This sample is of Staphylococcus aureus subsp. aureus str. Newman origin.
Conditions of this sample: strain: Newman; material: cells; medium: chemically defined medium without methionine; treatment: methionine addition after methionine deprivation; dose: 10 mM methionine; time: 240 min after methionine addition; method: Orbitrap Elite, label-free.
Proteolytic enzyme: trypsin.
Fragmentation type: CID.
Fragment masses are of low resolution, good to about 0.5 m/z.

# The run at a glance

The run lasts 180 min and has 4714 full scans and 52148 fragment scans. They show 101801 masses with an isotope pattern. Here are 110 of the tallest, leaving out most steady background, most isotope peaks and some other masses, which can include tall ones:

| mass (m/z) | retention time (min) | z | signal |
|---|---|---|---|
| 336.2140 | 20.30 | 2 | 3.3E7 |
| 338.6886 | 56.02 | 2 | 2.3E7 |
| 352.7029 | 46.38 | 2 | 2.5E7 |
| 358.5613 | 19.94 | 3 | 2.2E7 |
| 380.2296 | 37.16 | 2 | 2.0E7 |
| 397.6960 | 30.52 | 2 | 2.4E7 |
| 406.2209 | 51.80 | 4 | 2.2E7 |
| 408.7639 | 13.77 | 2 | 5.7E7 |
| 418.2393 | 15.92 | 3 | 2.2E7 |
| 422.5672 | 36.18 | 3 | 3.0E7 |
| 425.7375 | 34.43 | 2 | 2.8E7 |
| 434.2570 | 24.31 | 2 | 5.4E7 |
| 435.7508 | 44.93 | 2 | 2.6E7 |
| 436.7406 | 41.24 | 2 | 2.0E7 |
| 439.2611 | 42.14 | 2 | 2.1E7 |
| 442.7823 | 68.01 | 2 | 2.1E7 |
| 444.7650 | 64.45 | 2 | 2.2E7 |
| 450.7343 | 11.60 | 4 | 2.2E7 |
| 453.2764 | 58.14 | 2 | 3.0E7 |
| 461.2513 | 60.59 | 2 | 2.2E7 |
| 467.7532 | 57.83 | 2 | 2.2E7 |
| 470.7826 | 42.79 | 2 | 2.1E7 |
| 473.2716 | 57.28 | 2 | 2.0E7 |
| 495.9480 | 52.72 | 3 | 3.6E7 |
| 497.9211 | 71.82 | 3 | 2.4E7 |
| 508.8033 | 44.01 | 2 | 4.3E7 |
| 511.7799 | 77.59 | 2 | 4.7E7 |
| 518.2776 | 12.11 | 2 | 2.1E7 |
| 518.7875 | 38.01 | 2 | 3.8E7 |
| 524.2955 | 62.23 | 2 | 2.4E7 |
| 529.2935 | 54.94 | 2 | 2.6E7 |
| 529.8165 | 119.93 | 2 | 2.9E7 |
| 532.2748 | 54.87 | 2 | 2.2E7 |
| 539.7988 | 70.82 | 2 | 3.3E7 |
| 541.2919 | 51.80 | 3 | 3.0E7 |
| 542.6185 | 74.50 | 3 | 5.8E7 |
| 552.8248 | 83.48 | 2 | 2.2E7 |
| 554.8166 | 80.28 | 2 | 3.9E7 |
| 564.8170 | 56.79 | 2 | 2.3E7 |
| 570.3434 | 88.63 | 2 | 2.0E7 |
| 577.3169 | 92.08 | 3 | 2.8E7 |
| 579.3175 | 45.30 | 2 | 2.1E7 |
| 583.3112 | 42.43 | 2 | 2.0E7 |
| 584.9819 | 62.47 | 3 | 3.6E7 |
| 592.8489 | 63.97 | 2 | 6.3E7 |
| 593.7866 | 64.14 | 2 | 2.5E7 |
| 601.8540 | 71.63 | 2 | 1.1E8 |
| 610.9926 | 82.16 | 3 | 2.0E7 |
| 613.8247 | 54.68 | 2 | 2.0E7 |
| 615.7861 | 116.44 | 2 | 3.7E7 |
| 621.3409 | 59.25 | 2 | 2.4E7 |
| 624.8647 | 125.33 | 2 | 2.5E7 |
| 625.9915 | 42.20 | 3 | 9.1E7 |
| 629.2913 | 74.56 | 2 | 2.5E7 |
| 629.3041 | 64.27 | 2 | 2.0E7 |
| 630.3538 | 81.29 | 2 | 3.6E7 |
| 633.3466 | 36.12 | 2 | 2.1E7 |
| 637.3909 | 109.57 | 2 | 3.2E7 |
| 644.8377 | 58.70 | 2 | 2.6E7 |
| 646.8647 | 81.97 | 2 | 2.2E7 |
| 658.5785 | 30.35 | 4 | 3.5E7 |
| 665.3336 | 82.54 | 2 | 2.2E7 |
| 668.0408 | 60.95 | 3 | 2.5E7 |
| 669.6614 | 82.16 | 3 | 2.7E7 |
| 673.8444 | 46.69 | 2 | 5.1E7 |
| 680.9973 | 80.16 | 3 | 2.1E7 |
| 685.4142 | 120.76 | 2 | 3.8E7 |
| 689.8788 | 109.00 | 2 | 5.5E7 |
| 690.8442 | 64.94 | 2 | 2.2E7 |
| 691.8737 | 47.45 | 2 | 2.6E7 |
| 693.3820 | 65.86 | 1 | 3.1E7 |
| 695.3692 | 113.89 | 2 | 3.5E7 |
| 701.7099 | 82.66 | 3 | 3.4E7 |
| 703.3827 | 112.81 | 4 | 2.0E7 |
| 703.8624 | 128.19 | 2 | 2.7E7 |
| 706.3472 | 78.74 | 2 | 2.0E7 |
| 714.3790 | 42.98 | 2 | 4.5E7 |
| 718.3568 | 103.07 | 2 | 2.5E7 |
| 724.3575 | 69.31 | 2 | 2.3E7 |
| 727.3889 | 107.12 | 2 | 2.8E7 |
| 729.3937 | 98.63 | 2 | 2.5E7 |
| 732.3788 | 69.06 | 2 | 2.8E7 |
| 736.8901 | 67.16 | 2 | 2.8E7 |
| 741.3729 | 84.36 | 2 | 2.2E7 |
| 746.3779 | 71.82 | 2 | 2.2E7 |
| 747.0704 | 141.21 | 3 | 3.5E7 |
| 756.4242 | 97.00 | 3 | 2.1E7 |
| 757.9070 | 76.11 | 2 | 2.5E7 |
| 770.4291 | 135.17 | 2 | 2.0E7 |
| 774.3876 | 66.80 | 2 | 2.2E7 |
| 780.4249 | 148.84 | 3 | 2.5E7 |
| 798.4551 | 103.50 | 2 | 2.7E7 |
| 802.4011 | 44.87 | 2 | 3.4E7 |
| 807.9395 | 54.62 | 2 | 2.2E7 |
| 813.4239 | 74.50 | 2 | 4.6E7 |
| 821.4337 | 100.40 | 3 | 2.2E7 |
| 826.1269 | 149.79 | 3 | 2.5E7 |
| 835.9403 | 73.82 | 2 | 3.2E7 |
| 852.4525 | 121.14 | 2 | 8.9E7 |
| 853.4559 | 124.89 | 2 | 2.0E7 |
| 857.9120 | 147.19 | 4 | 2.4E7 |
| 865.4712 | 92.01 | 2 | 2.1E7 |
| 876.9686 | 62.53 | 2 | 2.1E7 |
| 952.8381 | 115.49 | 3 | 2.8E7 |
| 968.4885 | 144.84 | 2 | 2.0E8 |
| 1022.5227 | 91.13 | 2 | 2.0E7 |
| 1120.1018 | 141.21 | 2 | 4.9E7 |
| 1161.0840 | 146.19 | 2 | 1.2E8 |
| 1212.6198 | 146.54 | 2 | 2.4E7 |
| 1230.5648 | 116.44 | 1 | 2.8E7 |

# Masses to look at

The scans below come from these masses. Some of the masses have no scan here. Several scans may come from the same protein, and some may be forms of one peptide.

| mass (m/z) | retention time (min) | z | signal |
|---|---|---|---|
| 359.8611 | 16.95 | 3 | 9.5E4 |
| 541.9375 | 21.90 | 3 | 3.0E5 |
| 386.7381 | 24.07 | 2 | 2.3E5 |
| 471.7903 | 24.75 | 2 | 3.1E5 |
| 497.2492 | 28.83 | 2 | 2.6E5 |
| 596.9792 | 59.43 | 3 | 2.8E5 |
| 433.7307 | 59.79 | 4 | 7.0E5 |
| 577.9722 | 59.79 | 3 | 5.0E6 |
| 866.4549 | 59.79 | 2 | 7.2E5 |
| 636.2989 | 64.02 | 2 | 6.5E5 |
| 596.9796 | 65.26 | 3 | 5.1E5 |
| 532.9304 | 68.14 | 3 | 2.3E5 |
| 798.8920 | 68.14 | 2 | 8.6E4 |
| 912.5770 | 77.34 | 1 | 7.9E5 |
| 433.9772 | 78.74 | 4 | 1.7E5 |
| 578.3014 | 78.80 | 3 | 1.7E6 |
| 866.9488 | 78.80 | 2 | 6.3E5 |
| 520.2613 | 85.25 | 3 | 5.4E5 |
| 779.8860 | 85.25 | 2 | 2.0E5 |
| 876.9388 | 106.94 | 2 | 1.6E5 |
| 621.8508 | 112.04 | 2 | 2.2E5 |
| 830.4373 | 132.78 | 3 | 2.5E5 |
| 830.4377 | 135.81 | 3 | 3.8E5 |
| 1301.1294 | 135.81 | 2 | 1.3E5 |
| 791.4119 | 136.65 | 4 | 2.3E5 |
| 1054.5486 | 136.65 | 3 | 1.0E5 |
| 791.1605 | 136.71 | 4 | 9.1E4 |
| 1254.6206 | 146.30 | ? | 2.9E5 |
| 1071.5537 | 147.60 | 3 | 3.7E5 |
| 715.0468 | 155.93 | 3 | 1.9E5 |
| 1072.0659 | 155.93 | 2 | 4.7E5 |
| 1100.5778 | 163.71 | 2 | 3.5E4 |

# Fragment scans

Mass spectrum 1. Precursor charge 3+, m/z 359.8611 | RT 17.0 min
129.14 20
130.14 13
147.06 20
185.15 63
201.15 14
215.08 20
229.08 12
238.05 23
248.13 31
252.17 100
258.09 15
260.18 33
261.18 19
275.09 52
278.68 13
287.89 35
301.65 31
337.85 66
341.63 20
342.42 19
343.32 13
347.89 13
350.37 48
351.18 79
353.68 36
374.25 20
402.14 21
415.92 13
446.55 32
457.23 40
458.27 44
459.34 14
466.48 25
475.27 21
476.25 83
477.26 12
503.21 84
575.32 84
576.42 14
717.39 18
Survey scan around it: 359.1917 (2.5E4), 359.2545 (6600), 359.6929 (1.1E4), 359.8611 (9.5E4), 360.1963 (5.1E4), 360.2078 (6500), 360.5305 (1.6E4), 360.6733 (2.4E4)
Suggested sequence: HHVEVDITK
Confidence in the match: 0.99
Assignments:
129.14 20 y1-H2O+ or b2-H2O++
130.14 13 none
147.06 20 y1+
185.15 63 none
201.15 14 none
215.08 20 none
229.08 12 none
238.05 23 none
248.13 31 y2+
252.17 100 b4++
258.09 15 none
260.18 33 none
261.18 19 none
275.09 52 b2+
278.68 13 none
287.89 35 none
301.65 31 b5++
337.85 66 none
341.63 20 none
342.42 19 none
343.32 13 none
347.89 13 none
350.37 48 none
351.18 79 none
353.68 36 none
374.25 20 b3+
402.14 21 y7++
415.92 13 b7++
446.55 32 none
457.23 40 none
458.27 44 none
459.34 14 none
466.48 25 b8++
475.27 21 none
476.25 83 y4+
477.26 12 y4+ M+1
503.21 84 b4+
575.32 84 y5+
576.42 14 y5+ M+1
717.39 18 b6+

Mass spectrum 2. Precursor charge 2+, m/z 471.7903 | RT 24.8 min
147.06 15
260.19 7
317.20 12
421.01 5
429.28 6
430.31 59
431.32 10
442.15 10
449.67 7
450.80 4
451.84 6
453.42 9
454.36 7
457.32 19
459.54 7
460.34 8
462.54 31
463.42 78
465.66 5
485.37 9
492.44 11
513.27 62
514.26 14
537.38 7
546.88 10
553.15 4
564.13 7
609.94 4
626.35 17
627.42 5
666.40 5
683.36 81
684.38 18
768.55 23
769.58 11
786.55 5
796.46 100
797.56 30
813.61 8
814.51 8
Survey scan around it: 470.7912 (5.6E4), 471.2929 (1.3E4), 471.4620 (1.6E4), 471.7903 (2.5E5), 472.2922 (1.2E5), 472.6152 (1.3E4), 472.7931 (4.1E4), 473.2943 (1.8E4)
Suggested sequence: RLNELGIK
Confidence in the match: 0.99
Assignments:
147.06 15 y1+
260.19 7 y2+
317.20 12 y3+
421.01 5 none
429.28 6 none
430.31 59 y4+
431.32 10 y4+ M+1
442.15 10 none
449.67 7 none
450.80 4 none
451.84 6 none
453.42 9 none
454.36 7 none
457.32 19 none
459.54 7 none
460.34 8 none
462.54 31 parent-H2O++
463.42 78 none
465.66 5 none
485.37 9 none
492.44 11 none
513.27 62 b4+
514.26 14 b4+ M+1
537.38 7 none
546.88 10 none
553.15 4 none
564.13 7 none
609.94 4 none
626.35 17 b5+
627.42 5 b5+ M+1
666.40 5 b6-NH3+
683.36 81 b6+
684.38 18 b6+ M+1
768.55 23 none
769.58 11 none
786.55 5 y7+
796.46 100 b7+
797.56 30 b7+ M+1
813.61 8 none
814.51 8 none

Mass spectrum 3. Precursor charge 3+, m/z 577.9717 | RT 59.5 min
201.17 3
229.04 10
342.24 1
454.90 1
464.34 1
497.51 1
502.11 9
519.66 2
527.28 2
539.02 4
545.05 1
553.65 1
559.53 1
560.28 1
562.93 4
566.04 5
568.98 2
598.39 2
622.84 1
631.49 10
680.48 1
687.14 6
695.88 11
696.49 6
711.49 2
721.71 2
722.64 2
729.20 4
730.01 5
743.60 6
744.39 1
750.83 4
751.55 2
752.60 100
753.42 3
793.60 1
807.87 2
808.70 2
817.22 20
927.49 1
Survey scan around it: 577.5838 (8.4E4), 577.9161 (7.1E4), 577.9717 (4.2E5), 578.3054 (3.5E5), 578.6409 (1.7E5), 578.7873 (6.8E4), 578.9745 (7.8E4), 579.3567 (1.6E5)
Suggested sequence: VELENGHEILAHVSGK
Confidence in the match: 0.99
Assignments:
201.17 3 a2+
229.04 10 b2+
342.24 1 none
454.90 1 none
464.34 1 none
497.51 1 none
502.11 9 y14+++ or b9-H2O++
519.66 2 none
527.28 2 y5+
539.02 4 none
545.05 1 none
553.65 1 none
559.53 1 none
560.28 1 none
562.93 4 none
566.04 5 none
568.98 2 none
598.39 2 none
622.84 1 none
631.49 10 y12++
680.48 1 none
687.14 6 none
695.88 11 y13++
696.49 6 none
711.49 2 none
721.71 2 b13++
722.64 2 none
729.20 4 none
730.01 5 none
743.60 6 y14-H2O++
744.39 1 none
750.83 4 none
751.55 2 none
752.60 100 y14++
753.42 3 none
793.60 1 none
807.87 2 none
808.70 2 none
817.22 20 y15++
927.49 1 none

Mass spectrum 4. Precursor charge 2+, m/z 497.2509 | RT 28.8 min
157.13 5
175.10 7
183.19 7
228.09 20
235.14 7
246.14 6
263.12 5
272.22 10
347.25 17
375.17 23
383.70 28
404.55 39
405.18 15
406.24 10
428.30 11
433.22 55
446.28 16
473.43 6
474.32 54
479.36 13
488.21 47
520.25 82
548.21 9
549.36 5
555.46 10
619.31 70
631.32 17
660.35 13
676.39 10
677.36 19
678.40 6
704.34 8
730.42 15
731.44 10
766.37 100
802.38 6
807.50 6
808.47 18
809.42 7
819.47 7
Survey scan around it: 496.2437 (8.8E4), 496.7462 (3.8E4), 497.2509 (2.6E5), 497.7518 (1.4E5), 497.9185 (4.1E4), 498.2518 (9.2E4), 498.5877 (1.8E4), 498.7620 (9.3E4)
Suggested sequence: GAVFVNC(cam)AR
Confidence in the match: 0.99
Assignments:
157.13 5 y1-H2O+
175.10 7 y1+
183.19 7 none
228.09 20 b3+
235.14 7 none
246.14 6 y2+
263.12 5 none
272.22 10 none
347.25 17 a4+
375.17 23 b4+
383.70 28 y6++
404.55 39 none
405.18 15 none
406.24 10 none
428.30 11 none
433.22 55 y7++
446.28 16 a5+
473.43 6 none
474.32 54 b5+
479.36 13 none
488.21 47 parent-H2O++
520.25 82 y4+
548.21 9 none
549.36 5 none
555.46 10 none
619.31 70 y5+
631.32 17 none
660.35 13 none
676.39 10 none
677.36 19 none
678.40 6 none
704.34 8 none
730.42 15 b7-H2O+
731.44 10 none
766.37 100 y6+
802.38 6 b8-NH3+
807.50 6 none
808.47 18 none
809.42 7 none
819.47 7 b8+

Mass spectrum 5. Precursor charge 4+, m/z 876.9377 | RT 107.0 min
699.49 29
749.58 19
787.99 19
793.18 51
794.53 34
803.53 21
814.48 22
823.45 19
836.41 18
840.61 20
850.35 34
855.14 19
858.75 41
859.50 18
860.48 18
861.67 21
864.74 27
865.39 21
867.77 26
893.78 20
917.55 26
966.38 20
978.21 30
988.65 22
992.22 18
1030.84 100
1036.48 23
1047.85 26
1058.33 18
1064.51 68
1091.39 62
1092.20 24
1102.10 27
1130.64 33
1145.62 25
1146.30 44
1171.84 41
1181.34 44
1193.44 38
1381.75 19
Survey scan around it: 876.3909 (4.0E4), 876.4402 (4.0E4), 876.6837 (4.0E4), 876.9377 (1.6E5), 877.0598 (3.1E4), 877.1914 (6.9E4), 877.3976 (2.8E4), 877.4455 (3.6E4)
Suggested sequence: EALTDDNVEGVAGYDGLSLSQQIPLSEHVYKR as its M+1 isotope
Confidence in the match: 0.70
Close rivals: EALTDDNVEGVAGYDGLSLSQQ(deam)IPLSEHVYKR 0.10; EALTDDNVEGVAGYDGLSLSQ(deam)QIPLSEHVYKR 0.05; something else 0.15
Assignments, taking the likeliest candidate:
699.49 29 none
749.58 19 y12++
787.99 19 y21+++
793.18 51 y13++
794.53 34 none
803.53 21 none
814.48 22 y6-NH3+
823.45 19 none
836.41 18 none
840.61 20 none
850.35 34 none
855.14 19 none
858.75 41 none
859.50 18 none
860.48 18 b17++
861.67 21 none
864.74 27 none
865.39 21 none
867.77 26 none
893.78 20 none
917.55 26 none
966.38 20 none
978.21 30 y17++
988.65 22 none
992.22 18 none
1030.84 100 y28+++
1036.48 23 none
1047.85 26 none
1058.33 18 none
1064.51 68 y29+++
1091.39 62 none
1092.20 24 none
1102.10 27 y30+++
1130.64 33 none
1145.62 25 y20++
1146.30 44 none
1171.84 41 none
1181.34 44 y21++
1193.44 38 none
1381.75 19 none

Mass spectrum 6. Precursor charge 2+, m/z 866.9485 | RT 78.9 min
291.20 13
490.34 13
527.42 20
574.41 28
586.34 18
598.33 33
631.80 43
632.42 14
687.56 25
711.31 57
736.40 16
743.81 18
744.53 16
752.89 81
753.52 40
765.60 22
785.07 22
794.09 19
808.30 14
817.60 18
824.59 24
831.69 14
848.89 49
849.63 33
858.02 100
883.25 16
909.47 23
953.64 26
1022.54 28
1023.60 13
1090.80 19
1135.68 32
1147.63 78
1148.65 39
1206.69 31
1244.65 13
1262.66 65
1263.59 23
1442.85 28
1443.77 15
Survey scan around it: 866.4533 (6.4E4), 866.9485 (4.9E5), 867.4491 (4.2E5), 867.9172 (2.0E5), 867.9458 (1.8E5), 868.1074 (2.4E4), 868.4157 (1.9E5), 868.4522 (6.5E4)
Relative to scan 3, this peptide measures about 0.99 Da heavier. Shared peaks include scan 3's y5+, y12++, y14++ and y15++.
Suggested sequence: VELEN(deam)GHEILAHVSGK
Confidence in the match: 0.98
Assignments:
291.20 13 y3+
490.34 13 none
527.42 20 y5+
574.41 28 y11++
586.34 18 b5+
598.33 33 y6+
631.80 43 y12++
632.42 14 none
687.56 25 y13-H2O++
711.31 57 y7+
736.40 16 none
743.81 18 none
744.53 16 none
752.89 81 y14++
753.52 40 none
765.60 22 b14++
785.07 22 none
794.09 19 b15++
808.30 14 none
817.60 18 y15++
824.59 24 y8+
831.69 14 none
848.89 49 none
849.63 33 none
858.02 100 parent-H2O++
883.25 16 none
909.47 23 b8+
953.64 26 y9+
1022.54 28 b9+
1023.60 13 b9+ M+1
1090.80 19 y10+
1135.68 32 b10+
1147.63 78 y11+
1148.65 39 y11+ M+1
1206.69 31 b11+
1244.65 13 y12-H2O+
1262.66 65 y12+
1263.59 23 y12+ M+1
1442.85 28 b13+
1443.77 15 b13+ M+1

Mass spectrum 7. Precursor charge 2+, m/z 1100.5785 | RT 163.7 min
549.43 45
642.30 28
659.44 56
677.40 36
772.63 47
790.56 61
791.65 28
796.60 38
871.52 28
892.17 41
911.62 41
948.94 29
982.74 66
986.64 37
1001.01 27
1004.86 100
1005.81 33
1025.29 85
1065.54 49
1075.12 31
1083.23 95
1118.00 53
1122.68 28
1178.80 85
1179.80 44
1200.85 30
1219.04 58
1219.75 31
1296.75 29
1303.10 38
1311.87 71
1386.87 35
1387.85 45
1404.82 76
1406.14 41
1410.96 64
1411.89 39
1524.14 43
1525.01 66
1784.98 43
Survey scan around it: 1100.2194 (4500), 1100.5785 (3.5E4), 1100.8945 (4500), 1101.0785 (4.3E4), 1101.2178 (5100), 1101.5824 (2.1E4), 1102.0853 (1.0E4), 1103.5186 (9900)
Suggested sequence: (cam)-NLIVDALDATLDVLQTGDTR
Confidence in the match: 0.35
Close rivals: something else 0.65
Assignments:
549.43 45 y5+
642.30 28 none
659.44 56 none
677.40 36 y6+
772.63 47 none
790.56 61 y7+
791.65 28 y7+ M+1
796.60 38 b7+
871.52 28 y8-H2O+
892.17 41 none
911.62 41 b8+
948.94 29 none
982.74 66 b9+
986.64 37 none
1001.01 27 none
1004.86 100 y9+
1005.81 33 y9+ M+1
1025.29 85 none
1065.54 49 none
1075.12 31 none
1083.23 95 none
1118.00 53 none
1122.68 28 none
1178.80 85 b11-H2O+
1179.80 44 b11-H2O+ M+1
1200.85 30 y11-H2O+
1219.04 58 none
1219.75 31 none
1296.75 29 none
1303.10 38 none
1311.87 71 b12+
1386.87 35 none
1387.85 45 none
1404.82 76 y13+
1406.14 41 none
1410.96 64 b13+
1411.89 39 b13+ M+1
1524.14 43 b14+
1525.01 66 none
1784.98 43 none

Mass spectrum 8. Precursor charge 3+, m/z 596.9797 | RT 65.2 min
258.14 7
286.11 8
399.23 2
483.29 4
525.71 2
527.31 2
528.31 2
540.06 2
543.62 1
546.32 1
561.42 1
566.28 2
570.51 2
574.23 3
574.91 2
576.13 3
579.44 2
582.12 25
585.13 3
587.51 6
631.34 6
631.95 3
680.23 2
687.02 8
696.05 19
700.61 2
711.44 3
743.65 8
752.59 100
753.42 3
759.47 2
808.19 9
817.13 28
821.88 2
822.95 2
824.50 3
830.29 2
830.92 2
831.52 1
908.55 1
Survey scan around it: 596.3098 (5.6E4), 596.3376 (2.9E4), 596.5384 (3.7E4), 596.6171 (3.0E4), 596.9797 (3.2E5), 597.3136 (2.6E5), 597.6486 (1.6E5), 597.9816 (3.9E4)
Relative to scan 3, this peptide measures about 57.02 Da heavier. Shared peaks include scan 3's y12++, y13++, y14++ and y15++. Moved by the same mass: that scan's b2+ to 286.11.
Suggested sequence: (cam)-VELENGHEILAHVSGK
Confidence in the match: 0.80
Close rivals: something else 0.20
Assignments:
258.14 7 a2+
286.11 8 b2+
399.23 2 none
483.29 4 b8++
525.71 2 none
527.31 2 none
528.31 2 none
540.06 2 none
543.62 1 none
546.32 1 none
561.42 1 none
566.28 2 none
570.51 2 none
574.23 3 y11++
574.91 2 none
576.13 3 none
579.44 2 none
582.12 25 none
585.13 3 none
587.51 6 b10-H2O++
631.34 6 y12++
631.95 3 none
680.23 2 none
687.02 8 y13-H2O++
696.05 19 y13++
700.61 2 none
711.44 3 y7+
743.65 8 y14-H2O++
752.59 100 y14++
753.42 3 none
759.47 2 none
808.19 9 y15-H2O++
817.13 28 y15++
821.88 2 none
822.95 2 none
824.50 3 y8+
830.29 2 none
830.92 2 none
831.52 1 none
908.55 1 none

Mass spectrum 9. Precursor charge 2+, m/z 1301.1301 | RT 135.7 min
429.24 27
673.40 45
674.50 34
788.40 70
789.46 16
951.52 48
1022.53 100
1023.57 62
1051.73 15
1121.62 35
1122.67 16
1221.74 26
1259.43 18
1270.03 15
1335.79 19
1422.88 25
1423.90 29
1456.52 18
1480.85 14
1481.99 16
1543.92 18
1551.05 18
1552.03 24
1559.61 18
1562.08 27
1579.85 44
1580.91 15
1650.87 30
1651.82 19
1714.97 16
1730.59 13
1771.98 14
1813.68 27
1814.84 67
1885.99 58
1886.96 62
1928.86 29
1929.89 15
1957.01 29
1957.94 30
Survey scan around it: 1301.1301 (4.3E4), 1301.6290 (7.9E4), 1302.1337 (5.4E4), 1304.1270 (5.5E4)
Suggested sequence: VVADIFAN(deam)GYQSDVVAYDPFPNAK
Confidence in the match: 0.25
Close rivals: VVADIFANGYQ(deam)SDVVAYDPFPNAK 0.25; something else 0.50
Assignments, taking the likeliest candidate:
429.24 27 y4+
673.40 45 y6+
674.50 34 none
788.40 70 y7+
789.46 16 y7+ M+1
951.52 48 y8+
1022.53 100 y9+
1023.57 62 y9+ M+1
1051.73 15 b10+
1121.62 35 y10+
1122.67 16 y10+ M+1
1221.74 26 none
1259.43 18 none
1270.03 15 none
1335.79 19 y12+
1422.88 25 y13+
1423.90 29 none
1456.52 18 none
1480.85 14 b14+
1481.99 16 b14+ M+1
1543.92 18 none
1551.05 18 y14+
1552.03 24 none
1559.61 18 none
1562.08 27 none
1579.85 44 b15+
1580.91 15 b15+ M+1
1650.87 30 b16+
1651.82 19 b16+ M+1
1714.97 16 none
1730.59 13 none
1771.98 14 none
1813.68 27 b17+
1814.84 67 none
1885.99 58 y17+
1886.96 62 y17+ M+1
1928.86 29 b18+
1929.89 15 b18+ M+1
1957.01 29 y18+
1957.94 30 y18+ M+1

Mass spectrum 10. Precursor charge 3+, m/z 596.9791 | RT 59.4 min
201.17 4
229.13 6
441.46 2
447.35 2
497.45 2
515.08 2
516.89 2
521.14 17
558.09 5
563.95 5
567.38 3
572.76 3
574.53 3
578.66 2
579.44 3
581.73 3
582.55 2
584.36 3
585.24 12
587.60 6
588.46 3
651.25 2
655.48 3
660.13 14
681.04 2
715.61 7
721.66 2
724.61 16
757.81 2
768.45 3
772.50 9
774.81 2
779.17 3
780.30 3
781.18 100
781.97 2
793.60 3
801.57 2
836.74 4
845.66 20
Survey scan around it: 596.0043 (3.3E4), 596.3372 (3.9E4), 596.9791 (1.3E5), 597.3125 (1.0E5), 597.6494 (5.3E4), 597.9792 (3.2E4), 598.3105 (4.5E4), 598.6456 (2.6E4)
Suggested sequence: unknown

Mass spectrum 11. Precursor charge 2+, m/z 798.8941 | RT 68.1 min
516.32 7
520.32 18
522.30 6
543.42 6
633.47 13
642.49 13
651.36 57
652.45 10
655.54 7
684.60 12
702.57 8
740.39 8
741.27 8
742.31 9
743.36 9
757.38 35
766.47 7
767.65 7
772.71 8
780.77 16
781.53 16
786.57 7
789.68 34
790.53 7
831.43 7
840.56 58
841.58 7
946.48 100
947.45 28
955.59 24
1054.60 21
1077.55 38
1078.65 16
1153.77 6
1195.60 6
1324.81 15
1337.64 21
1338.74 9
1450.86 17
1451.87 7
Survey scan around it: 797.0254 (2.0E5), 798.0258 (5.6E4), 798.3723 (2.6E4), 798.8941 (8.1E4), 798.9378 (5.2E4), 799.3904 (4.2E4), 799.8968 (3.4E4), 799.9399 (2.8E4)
Suggested sequence: IMSVRDEDMPYIK
Confidence in the match: 0.99
Assignments:
516.32 7 none
520.32 18 y4+
522.30 6 none
543.42 6 none
633.47 13 y10++ or y5-H2O+
642.49 13 none
651.36 57 y5+
652.45 10 y5+ M+1
655.54 7 none
684.60 12 none
702.57 8 none
740.39 8 none
741.27 8 none
742.31 9 y12++
743.36 9 none
757.38 35 none
766.47 7 y6+
767.65 7 none
772.71 8 none
780.77 16 none
781.53 16 none
786.57 7 none
789.68 34 parent-H2O++
790.53 7 none
831.43 7 b7+
840.56 58 none
841.58 7 none
946.48 100 b8+
947.45 28 b8+ M+1
955.59 24 none
1054.60 21 none
1077.55 38 b9+
1078.65 16 b9+ M+1
1153.77 6 none
1195.60 6 none
1324.81 15 none
1337.64 21 b11+
1338.74 9 b11+ M+1
1450.86 17 b12+
1451.87 7 b12+ M+1

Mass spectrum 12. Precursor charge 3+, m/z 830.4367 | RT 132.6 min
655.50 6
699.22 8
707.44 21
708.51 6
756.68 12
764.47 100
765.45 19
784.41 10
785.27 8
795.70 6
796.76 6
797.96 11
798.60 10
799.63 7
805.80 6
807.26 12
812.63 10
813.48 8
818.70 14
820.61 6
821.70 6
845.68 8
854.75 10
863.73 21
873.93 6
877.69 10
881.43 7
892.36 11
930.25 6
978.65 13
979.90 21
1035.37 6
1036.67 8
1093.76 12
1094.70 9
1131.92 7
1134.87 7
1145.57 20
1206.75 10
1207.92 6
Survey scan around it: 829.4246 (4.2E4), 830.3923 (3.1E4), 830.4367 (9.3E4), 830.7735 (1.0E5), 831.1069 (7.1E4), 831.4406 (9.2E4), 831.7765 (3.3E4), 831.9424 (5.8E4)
Suggested sequence: AKQDVIELEGTVLDTLPNAM(cam)FK
Confidence in the match: 0.30
Close rivals: something else 0.70
Assignments:
655.50 6 b6+
699.22 8 b13++
707.44 21 none
708.51 6 none
756.68 12 b14++
764.47 100 y6+
765.45 19 y6+ M+1
784.41 10 b7+
785.27 8 none
795.70 6 none
796.76 6 none
797.96 11 none
798.60 10 none
799.63 7 none
805.80 6 none
807.26 12 b15++ or y21+++
812.63 10 none
813.48 8 none
818.70 14 none
820.61 6 none
821.70 6 none
845.68 8 none
854.75 10 b16-H2O++
863.73 21 b16++
873.93 6 none
877.69 10 y7+
881.43 7 none
892.36 11 none
930.25 6 none
978.65 13 y8+
979.90 21 none
1035.37 6 none
1036.67 8 none
1093.76 12 y9+
1094.70 9 y9+ M+1
1131.92 7 none
1134.87 7 none
1145.57 20 y20++
1206.75 10 y10+
1207.92 6 y10+ M+1

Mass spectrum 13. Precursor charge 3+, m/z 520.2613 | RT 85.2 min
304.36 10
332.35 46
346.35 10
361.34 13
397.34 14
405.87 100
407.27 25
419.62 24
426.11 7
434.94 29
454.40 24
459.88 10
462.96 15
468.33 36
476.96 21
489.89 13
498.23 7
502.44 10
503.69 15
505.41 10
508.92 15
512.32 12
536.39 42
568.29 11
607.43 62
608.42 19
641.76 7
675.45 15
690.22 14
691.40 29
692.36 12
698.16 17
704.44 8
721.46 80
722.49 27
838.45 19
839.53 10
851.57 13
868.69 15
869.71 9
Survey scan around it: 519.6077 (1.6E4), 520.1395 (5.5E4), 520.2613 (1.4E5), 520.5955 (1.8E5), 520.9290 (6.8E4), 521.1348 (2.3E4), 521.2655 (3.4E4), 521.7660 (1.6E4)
Suggested sequence: YNHYLFNAELFK
Confidence in the match: 0.99
Assignments:
304.36 10 y5++
332.35 46 none
346.35 10 b5++
361.34 13 y6++
397.34 14 none
405.87 100 none
407.27 25 y3+
419.62 24 none
426.11 7 none
434.94 29 y7++
454.40 24 none
459.88 10 none
462.96 15 none
468.33 36 none
476.96 21 b7++
489.89 13 none
498.23 7 none
502.44 10 none
503.69 15 none
505.41 10 none
508.92 15 none
512.32 12 b8++
536.39 42 y4+
568.29 11 none
607.43 62 y5+
608.42 19 y5+ M+1
641.76 7 y10++
675.45 15 none
690.22 14 none
691.40 29 b5+
692.36 12 b5+ M+1
698.16 17 none
704.44 8 y6-NH3+
721.46 80 y6+
722.49 27 y6+ M+1
838.45 19 b6+
839.53 10 b6+ M+1
851.57 13 none
868.69 15 none
869.71 9 none

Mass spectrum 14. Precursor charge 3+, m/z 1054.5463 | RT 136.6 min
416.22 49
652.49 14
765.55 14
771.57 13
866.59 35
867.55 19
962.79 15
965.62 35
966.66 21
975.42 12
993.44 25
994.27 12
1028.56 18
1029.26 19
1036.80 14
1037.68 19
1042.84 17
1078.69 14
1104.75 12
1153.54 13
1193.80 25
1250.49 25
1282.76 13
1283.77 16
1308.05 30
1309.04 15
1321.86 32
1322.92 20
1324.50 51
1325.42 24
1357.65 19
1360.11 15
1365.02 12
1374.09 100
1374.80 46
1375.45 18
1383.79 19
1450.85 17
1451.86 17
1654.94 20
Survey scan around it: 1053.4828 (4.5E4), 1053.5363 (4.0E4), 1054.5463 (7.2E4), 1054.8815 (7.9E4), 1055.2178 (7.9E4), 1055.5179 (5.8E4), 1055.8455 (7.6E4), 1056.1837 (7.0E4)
Suggested sequence: IATYVDYKDTIEEAVEGADIVTLHVPATK
Confidence in the match: 0.99
Assignments:
416.22 49 y4+
652.49 14 y6+
765.55 14 y7+
771.57 13 b13++
866.59 35 y8+
867.55 19 y8+ M+1
962.79 15 none
965.62 35 y9+
966.66 21 y9+ M+1
975.42 12 none
993.44 25 y27+++
994.27 12 none
1028.56 18 none
1029.26 19 none
1036.80 14 none
1037.68 19 none
1042.84 17 b19++
1078.69 14 y10+
1104.75 12 y21++
1153.54 13 b10-NH3+
1193.80 25 y11+
1250.49 25 y23++
1282.76 13 none
1283.77 16 b11+
1308.05 30 y24++
1309.04 15 none
1321.86 32 y13+
1322.92 20 y13+ M+1
1324.50 51 b24++
1325.42 24 none
1357.65 19 y25++
1360.11 15 none
1365.02 12 none
1374.09 100 b25++
1374.80 46 none
1375.45 18 none
1383.79 19 none
1450.85 17 y14+
1451.86 17 y14+ M+1
1654.94 20 none

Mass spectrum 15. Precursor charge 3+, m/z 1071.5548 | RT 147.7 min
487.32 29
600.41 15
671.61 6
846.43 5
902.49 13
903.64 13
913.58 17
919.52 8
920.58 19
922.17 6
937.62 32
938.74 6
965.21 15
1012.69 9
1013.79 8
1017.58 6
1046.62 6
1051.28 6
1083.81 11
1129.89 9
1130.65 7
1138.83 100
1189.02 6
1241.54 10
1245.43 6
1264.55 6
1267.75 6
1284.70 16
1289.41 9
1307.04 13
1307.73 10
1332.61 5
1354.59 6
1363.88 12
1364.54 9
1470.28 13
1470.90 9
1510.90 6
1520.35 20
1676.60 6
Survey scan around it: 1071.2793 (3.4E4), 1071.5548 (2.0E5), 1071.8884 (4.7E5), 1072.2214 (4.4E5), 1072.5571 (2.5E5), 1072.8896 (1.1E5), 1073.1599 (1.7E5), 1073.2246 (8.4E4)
Suggested sequence: YNFIVSNVPSYSPNSIAEFAVNQAINVVR
Confidence in the match: 0.90
Assignments:
487.32 29 y4+
600.41 15 y5+
671.61 6 y6+
846.43 5 none
902.49 13 none
903.64 13 none
913.58 17 y8+
919.52 8 b8-H2O+
920.58 19 b8-NH3+
922.17 6 none
937.62 32 b8+
938.74 6 b8+ M+1
965.21 15 y18++
1012.69 9 y9+
1013.79 8 none
1017.58 6 b9-NH3+
1046.62 6 y19++
1051.28 6 none
1083.81 11 y10+
1129.89 9 y21-H2O++
1130.65 7 none
1138.83 100 y21++
1189.02 6 none
1241.54 10 none
1245.43 6 y23++
1264.55 6 none
1267.75 6 b11-NH3+
1284.70 16 b11+
1289.41 9 none
1307.04 13 b24++
1307.73 10 none
1332.61 5 none
1354.59 6 none
1363.88 12 b25++
1364.54 9 none
1470.28 13 b27++
1470.90 9 none
1510.90 6 b28-H2O++
1520.35 20 none
1676.60 6 none

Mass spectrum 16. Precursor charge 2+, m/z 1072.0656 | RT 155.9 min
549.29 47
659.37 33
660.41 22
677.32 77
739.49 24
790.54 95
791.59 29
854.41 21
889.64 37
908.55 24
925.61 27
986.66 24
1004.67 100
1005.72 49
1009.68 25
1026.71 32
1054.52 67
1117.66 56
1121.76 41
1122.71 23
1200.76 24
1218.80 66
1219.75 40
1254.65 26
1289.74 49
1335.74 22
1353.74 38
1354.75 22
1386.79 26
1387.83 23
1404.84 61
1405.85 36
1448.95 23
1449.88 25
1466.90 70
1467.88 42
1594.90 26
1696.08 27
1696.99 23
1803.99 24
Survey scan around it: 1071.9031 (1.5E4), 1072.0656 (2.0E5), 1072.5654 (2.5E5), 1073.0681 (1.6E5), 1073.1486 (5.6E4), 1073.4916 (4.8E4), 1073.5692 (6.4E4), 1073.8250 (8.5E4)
Suggested sequence: NLIVDALDATLDVLQTGDTR
Confidence in the match: 0.99
Assignments:
549.29 47 y5+
659.37 33 none
660.41 22 none
677.32 77 y6+
739.49 24 b7+
790.54 95 y7+
791.59 29 y7+ M+1
854.41 21 b8+
889.64 37 y8+
908.55 24 b9-NH3+
925.61 27 b9+
986.66 24 y9-H2O+
1004.67 100 y9+
1005.72 49 y9+ M+1
1009.68 25 b10-NH3+
1026.71 32 b10+
1054.52 67 none
1117.66 56 y10+
1121.76 41 b11-H2O+
1122.71 23 none
1200.76 24 y11-H2O+
1218.80 66 y11+
1219.75 40 y11+ M+1
1254.65 26 b12+
1289.74 49 y12+
1335.74 22 b13-H2O+
1353.74 38 b13+
1354.75 22 b13+ M+1
1386.79 26 y13-H2O+
1387.83 23 y13-H2O+ M+1
1404.84 61 y13+
1405.85 36 y13+ M+1
1448.95 23 b14-H2O+
1449.88 25 b14-NH3+
1466.90 70 b14+
1467.88 42 b14+ M+1
1594.90 26 b15+
1696.08 27 b16+
1696.99 23 b16+ M+1
1803.99 24 none

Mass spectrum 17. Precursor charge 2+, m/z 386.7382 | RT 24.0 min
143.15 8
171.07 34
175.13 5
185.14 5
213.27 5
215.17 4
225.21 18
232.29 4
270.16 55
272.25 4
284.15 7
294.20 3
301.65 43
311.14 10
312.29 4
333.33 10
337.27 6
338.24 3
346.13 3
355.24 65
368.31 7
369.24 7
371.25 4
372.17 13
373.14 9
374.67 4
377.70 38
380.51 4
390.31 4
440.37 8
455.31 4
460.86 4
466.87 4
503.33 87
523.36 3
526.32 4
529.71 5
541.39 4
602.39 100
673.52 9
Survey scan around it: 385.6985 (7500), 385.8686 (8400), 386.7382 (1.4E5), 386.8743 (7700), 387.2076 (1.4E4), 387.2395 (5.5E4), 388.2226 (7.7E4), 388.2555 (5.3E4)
Suggested sequence: VAVIGTGR
Confidence in the match: 0.99
Assignments:
143.15 8 a2+
171.07 34 b2+
175.13 5 y1+
185.14 5 none
213.27 5 none
215.17 4 y2-NH3+
225.21 18 none
232.29 4 y2+
270.16 55 b3+
272.25 4 none
284.15 7 none
294.20 3 none
301.65 43 y6++
311.14 10 none
312.29 4 none
333.33 10 y3+
337.27 6 y7++
338.24 3 none
346.13 3 none
355.24 65 none
368.31 7 none
369.24 7 none
371.25 4 none
372.17 13 y4-H2O+
373.14 9 none
374.67 4 none
377.70 38 parent-H2O++
380.51 4 none
390.31 4 y4+
440.37 8 b5+
455.31 4 none
460.86 4 none
466.87 4 none
503.33 87 y5+
523.36 3 b6-H2O+
526.32 4 none
529.71 5 none
541.39 4 b6+
602.39 100 y6+
673.52 9 y7+

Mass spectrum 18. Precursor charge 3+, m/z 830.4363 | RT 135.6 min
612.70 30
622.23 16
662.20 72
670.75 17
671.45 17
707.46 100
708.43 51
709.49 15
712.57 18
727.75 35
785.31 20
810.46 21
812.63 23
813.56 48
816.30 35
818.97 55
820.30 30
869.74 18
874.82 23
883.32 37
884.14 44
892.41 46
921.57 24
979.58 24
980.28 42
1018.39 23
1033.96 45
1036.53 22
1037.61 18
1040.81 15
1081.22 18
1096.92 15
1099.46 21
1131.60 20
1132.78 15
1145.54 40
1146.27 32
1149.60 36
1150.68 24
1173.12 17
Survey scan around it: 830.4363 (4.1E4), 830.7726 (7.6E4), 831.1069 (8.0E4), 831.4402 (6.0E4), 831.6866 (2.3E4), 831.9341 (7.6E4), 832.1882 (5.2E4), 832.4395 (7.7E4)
Suggested sequence: no peptide assigned

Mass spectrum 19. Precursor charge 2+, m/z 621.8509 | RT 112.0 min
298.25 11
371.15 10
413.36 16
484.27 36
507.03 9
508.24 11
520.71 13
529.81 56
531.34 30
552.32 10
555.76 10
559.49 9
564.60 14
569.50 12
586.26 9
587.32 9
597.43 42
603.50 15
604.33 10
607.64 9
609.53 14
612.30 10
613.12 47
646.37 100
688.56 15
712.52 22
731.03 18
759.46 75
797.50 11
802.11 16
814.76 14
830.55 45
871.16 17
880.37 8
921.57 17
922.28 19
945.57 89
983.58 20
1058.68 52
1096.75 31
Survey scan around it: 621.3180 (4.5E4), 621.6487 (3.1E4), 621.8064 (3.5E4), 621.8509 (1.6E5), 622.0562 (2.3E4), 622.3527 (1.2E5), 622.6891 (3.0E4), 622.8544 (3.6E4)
Suggested sequence: ALLDALDN(deam)GVIK
Confidence in the match: 0.95
Assignments:
298.25 11 b3+
371.15 10 none
413.36 16 b4+
484.27 36 b5+
507.03 9 none
508.24 11 none
520.71 13 none
529.81 56 y10++
531.34 30 y5+
552.32 10 none
555.76 10 none
559.49 9 none
564.60 14 none
569.50 12 none
586.26 9 none
587.32 9 none
597.43 42 b6+
603.50 15 none
604.33 10 none
607.64 9 none
609.53 14 none
612.30 10 none
613.12 47 parent-H2O++
646.37 100 y6+
688.56 15 none
712.52 22 b7+
731.03 18 none
759.46 75 y7+
797.50 11 none
802.11 16 none
814.76 14 none
830.55 45 y8+
871.16 17 none
880.37 8 none
921.57 17 none
922.28 19 none
945.57 89 y9+
983.58 20 b10+
1058.68 52 y10+
1096.75 31 b11+

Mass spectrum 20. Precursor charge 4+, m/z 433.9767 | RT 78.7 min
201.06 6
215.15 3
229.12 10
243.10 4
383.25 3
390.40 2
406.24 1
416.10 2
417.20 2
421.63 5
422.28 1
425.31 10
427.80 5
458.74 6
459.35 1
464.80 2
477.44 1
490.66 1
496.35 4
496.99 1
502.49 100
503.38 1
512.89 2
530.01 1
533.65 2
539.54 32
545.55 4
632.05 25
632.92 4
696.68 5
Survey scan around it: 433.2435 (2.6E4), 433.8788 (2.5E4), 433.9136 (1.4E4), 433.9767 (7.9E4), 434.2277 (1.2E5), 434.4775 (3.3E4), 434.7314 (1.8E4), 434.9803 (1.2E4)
Suggested sequence: VELEN(deam)GHEILAHVSGK
Confidence in the match: 0.90
Assignments:
201.06 6 a2+
215.15 3 none
229.12 10 b2+
243.10 4 none
383.25 3 none
390.40 2 none
406.24 1 none
416.10 2 none
417.20 2 none
421.63 5 none
422.28 1 none
425.31 10 none
427.80 5 none
458.74 6 none
459.35 1 none
464.80 2 y13+++
477.44 1 none
490.66 1 none
496.35 4 none
496.99 1 none
502.49 100 y14+++
503.38 1 none
512.89 2 none
530.01 1 none
533.65 2 none
539.54 32 y15-H2O+++
545.55 4 none
632.05 25 y12++
632.92 4 none
696.68 5 y13++

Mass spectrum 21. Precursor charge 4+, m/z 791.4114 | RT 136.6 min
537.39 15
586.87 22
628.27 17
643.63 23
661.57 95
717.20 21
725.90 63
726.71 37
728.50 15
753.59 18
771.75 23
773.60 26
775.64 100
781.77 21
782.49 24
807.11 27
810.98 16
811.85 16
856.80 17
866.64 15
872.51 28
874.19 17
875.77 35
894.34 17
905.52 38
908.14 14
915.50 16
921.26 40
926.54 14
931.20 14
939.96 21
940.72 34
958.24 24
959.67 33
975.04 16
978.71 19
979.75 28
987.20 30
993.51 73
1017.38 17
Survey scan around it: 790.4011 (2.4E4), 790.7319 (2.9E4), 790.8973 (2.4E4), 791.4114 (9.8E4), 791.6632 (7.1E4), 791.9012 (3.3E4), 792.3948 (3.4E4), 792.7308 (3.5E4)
Suggested sequence: IATYVDYKDTIEEAVEGADIVTLHVPATK as its M+1 isotope
Confidence in the match: 0.90
Assignments:
537.39 15 none
586.87 22 none
628.27 17 none
643.63 23 none
661.57 95 y13++
717.20 21 none
725.90 63 y14++
726.71 37 none
728.50 15 none
753.59 18 none
771.75 23 none
773.60 26 none
775.64 100 y15++
781.77 21 none
782.49 24 none
807.11 27 b14++
810.98 16 y16++
811.85 16 none
856.80 17 b15++
866.64 15 y8+ or y17-H2O++
872.51 28 none
874.19 17 none
875.77 35 y17++
894.34 17 none
905.52 38 y25+++
908.14 14 none
915.50 16 none
921.26 40 b16++
926.54 14 none
931.20 14 none
939.96 21 y18++
940.72 34 none
958.24 24 none
959.67 33 y26+++
975.04 16 none
978.71 19 none
979.75 28 none
987.20 30 none
993.51 73 y27+++
1017.38 17 none

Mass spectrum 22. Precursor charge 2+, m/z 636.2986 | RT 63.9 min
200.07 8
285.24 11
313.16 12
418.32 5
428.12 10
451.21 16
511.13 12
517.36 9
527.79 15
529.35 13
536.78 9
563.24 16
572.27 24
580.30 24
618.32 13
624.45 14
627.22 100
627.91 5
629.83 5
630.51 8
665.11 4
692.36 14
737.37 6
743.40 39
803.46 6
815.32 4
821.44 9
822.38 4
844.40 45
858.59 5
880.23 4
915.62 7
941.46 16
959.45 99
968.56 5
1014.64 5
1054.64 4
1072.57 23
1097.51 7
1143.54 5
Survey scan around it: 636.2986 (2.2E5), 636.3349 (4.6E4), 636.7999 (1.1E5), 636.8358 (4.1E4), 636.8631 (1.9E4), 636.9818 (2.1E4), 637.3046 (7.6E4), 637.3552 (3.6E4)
Suggested sequence: GAALDTYEFER
Confidence in the match: 0.99
Assignments:
200.07 8 b3+
285.24 11 a4+
313.16 12 b4+
418.32 5 none
428.12 10 b5+
451.21 16 y3+
511.13 12 none
517.36 9 none
527.79 15 y8-H2O++
529.35 13 b6+
536.78 9 y8++
563.24 16 y4-NH3+
572.27 24 y9++
580.30 24 y4+
618.32 13 none
624.45 14 none
627.22 100 parent-H2O++
627.91 5 none
629.83 5 none
630.51 8 none
665.11 4 none
692.36 14 b7+
737.37 6 none
743.40 39 y5+
803.46 6 b8-H2O+
815.32 4 none
821.44 9 b8+
822.38 4 b8+ M+1
844.40 45 y6+
858.59 5 none
880.23 4 none
915.62 7 none
941.46 16 y7-H2O+
959.45 99 y7+
968.56 5 b9+
1014.64 5 none
1054.64 4 y8-H2O+
1072.57 23 y8+
1097.51 7 b10+
1143.54 5 y9+

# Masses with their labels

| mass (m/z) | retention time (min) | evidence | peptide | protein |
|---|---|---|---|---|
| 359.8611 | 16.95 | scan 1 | HHVEVDITK | D-lactate dehydrogenase (A0A0H3KAJ0) |
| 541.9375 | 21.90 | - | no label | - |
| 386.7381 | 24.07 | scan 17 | VAVIGTGR | D-lactate dehydrogenase (A0A0H3KAJ0) |
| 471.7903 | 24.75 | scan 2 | RLNELGIK | D-lactate dehydrogenase (A0A0H3KAJ0) |
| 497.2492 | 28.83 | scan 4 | GAVFVNC(cam)AR | D-lactate dehydrogenase (A0A0H3KAJ0) |
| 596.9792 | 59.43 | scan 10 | no label | - |
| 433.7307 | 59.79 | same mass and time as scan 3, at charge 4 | VELENGHEILAHVSGK | infA |
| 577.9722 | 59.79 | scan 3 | VELENGHEILAHVSGK | infA |
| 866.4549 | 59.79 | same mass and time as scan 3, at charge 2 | VELENGHEILAHVSGK | infA |
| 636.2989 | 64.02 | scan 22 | GAALDTYEFER | D-lactate dehydrogenase (A0A0H3KAJ0) |
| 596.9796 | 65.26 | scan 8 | (cam)-VELENGHEILAHVSGK (uncertain) | infA, if the peptide is right |
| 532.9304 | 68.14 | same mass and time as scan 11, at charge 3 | IMSVRDEDMPYIK | D-lactate dehydrogenase (A0A0H3KAJ0) |
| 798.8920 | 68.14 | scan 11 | IMSVRDEDMPYIK | D-lactate dehydrogenase (A0A0H3KAJ0) |
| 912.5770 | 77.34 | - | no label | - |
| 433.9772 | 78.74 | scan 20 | VELEN(deam)GHEILAHVSGK | infA |
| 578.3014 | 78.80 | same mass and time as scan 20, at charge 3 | VELEN(deam)GHEILAHVSGK | infA |
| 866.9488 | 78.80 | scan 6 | VELEN(deam)GHEILAHVSGK | infA |
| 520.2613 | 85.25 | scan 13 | YNHYLFNAELFK | D-lactate dehydrogenase (A0A0H3KAJ0) |
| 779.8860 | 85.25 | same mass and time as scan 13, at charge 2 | YNHYLFNAELFK | D-lactate dehydrogenase (A0A0H3KAJ0) |
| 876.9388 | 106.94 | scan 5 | EALTDDNVEGVAGYDGLSLSQQIPLSEHVYKR as its M+1 isotope (modification uncertain) | D-lactate dehydrogenase (A0A0H3KAJ0) |
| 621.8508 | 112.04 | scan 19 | ALLDALDN(deam)GVIK | D-lactate dehydrogenase (A0A0H3KAJ0) |
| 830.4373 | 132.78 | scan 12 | AKQDVIELEGTVLDTLPNAM(cam)FK (only a guess) | infA, if the peptide is right |
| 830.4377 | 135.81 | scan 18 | no label | - |
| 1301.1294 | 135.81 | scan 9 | VVADIFAN(deam)GYQSDVVAYDPFPNAK (only a guess) | D-lactate dehydrogenase (A0A0H3KAJ0), if the peptide is right |
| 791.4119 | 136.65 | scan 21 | IATYVDYKDTIEEAVEGADIVTLHVPATK as its M+1 isotope | D-lactate dehydrogenase (A0A0H3KAJ0) |
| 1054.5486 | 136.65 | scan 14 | IATYVDYKDTIEEAVEGADIVTLHVPATK | D-lactate dehydrogenase (A0A0H3KAJ0) |
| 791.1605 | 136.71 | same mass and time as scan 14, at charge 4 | IATYVDYKDTIEEAVEGADIVTLHVPATK | D-lactate dehydrogenase (A0A0H3KAJ0) |
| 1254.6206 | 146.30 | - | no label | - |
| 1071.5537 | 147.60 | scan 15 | YNFIVSNVPSYSPNSIAEFAVNQAINVVR | D-lactate dehydrogenase (A0A0H3KAJ0) |
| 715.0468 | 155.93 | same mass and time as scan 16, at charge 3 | NLIVDALDATLDVLQTGDTR | D-lactate dehydrogenase (A0A0H3KAJ0) |
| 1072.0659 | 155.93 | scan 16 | NLIVDALDATLDVLQTGDTR | D-lactate dehydrogenase (A0A0H3KAJ0) |
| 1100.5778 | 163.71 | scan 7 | (cam)-NLIVDALDATLDVLQTGDTR (only a guess) | D-lactate dehydrogenase (A0A0H3KAJ0), if the peptide is right |

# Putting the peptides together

- Scans 1, 2, 4, 5, 11, 13, 14, 15, 16, 17, 19, 21 and 22: 12 peptides of D-lactate dehydrogenase (NWMN_2459, A0A0H3KAJ0). These scans cover residues 6-18, 24-71, 91-119, 149-156, 184-224, 229-237, 245-267 and 309-328 of its 332 residues. Scans 7 and 9 may belong here too.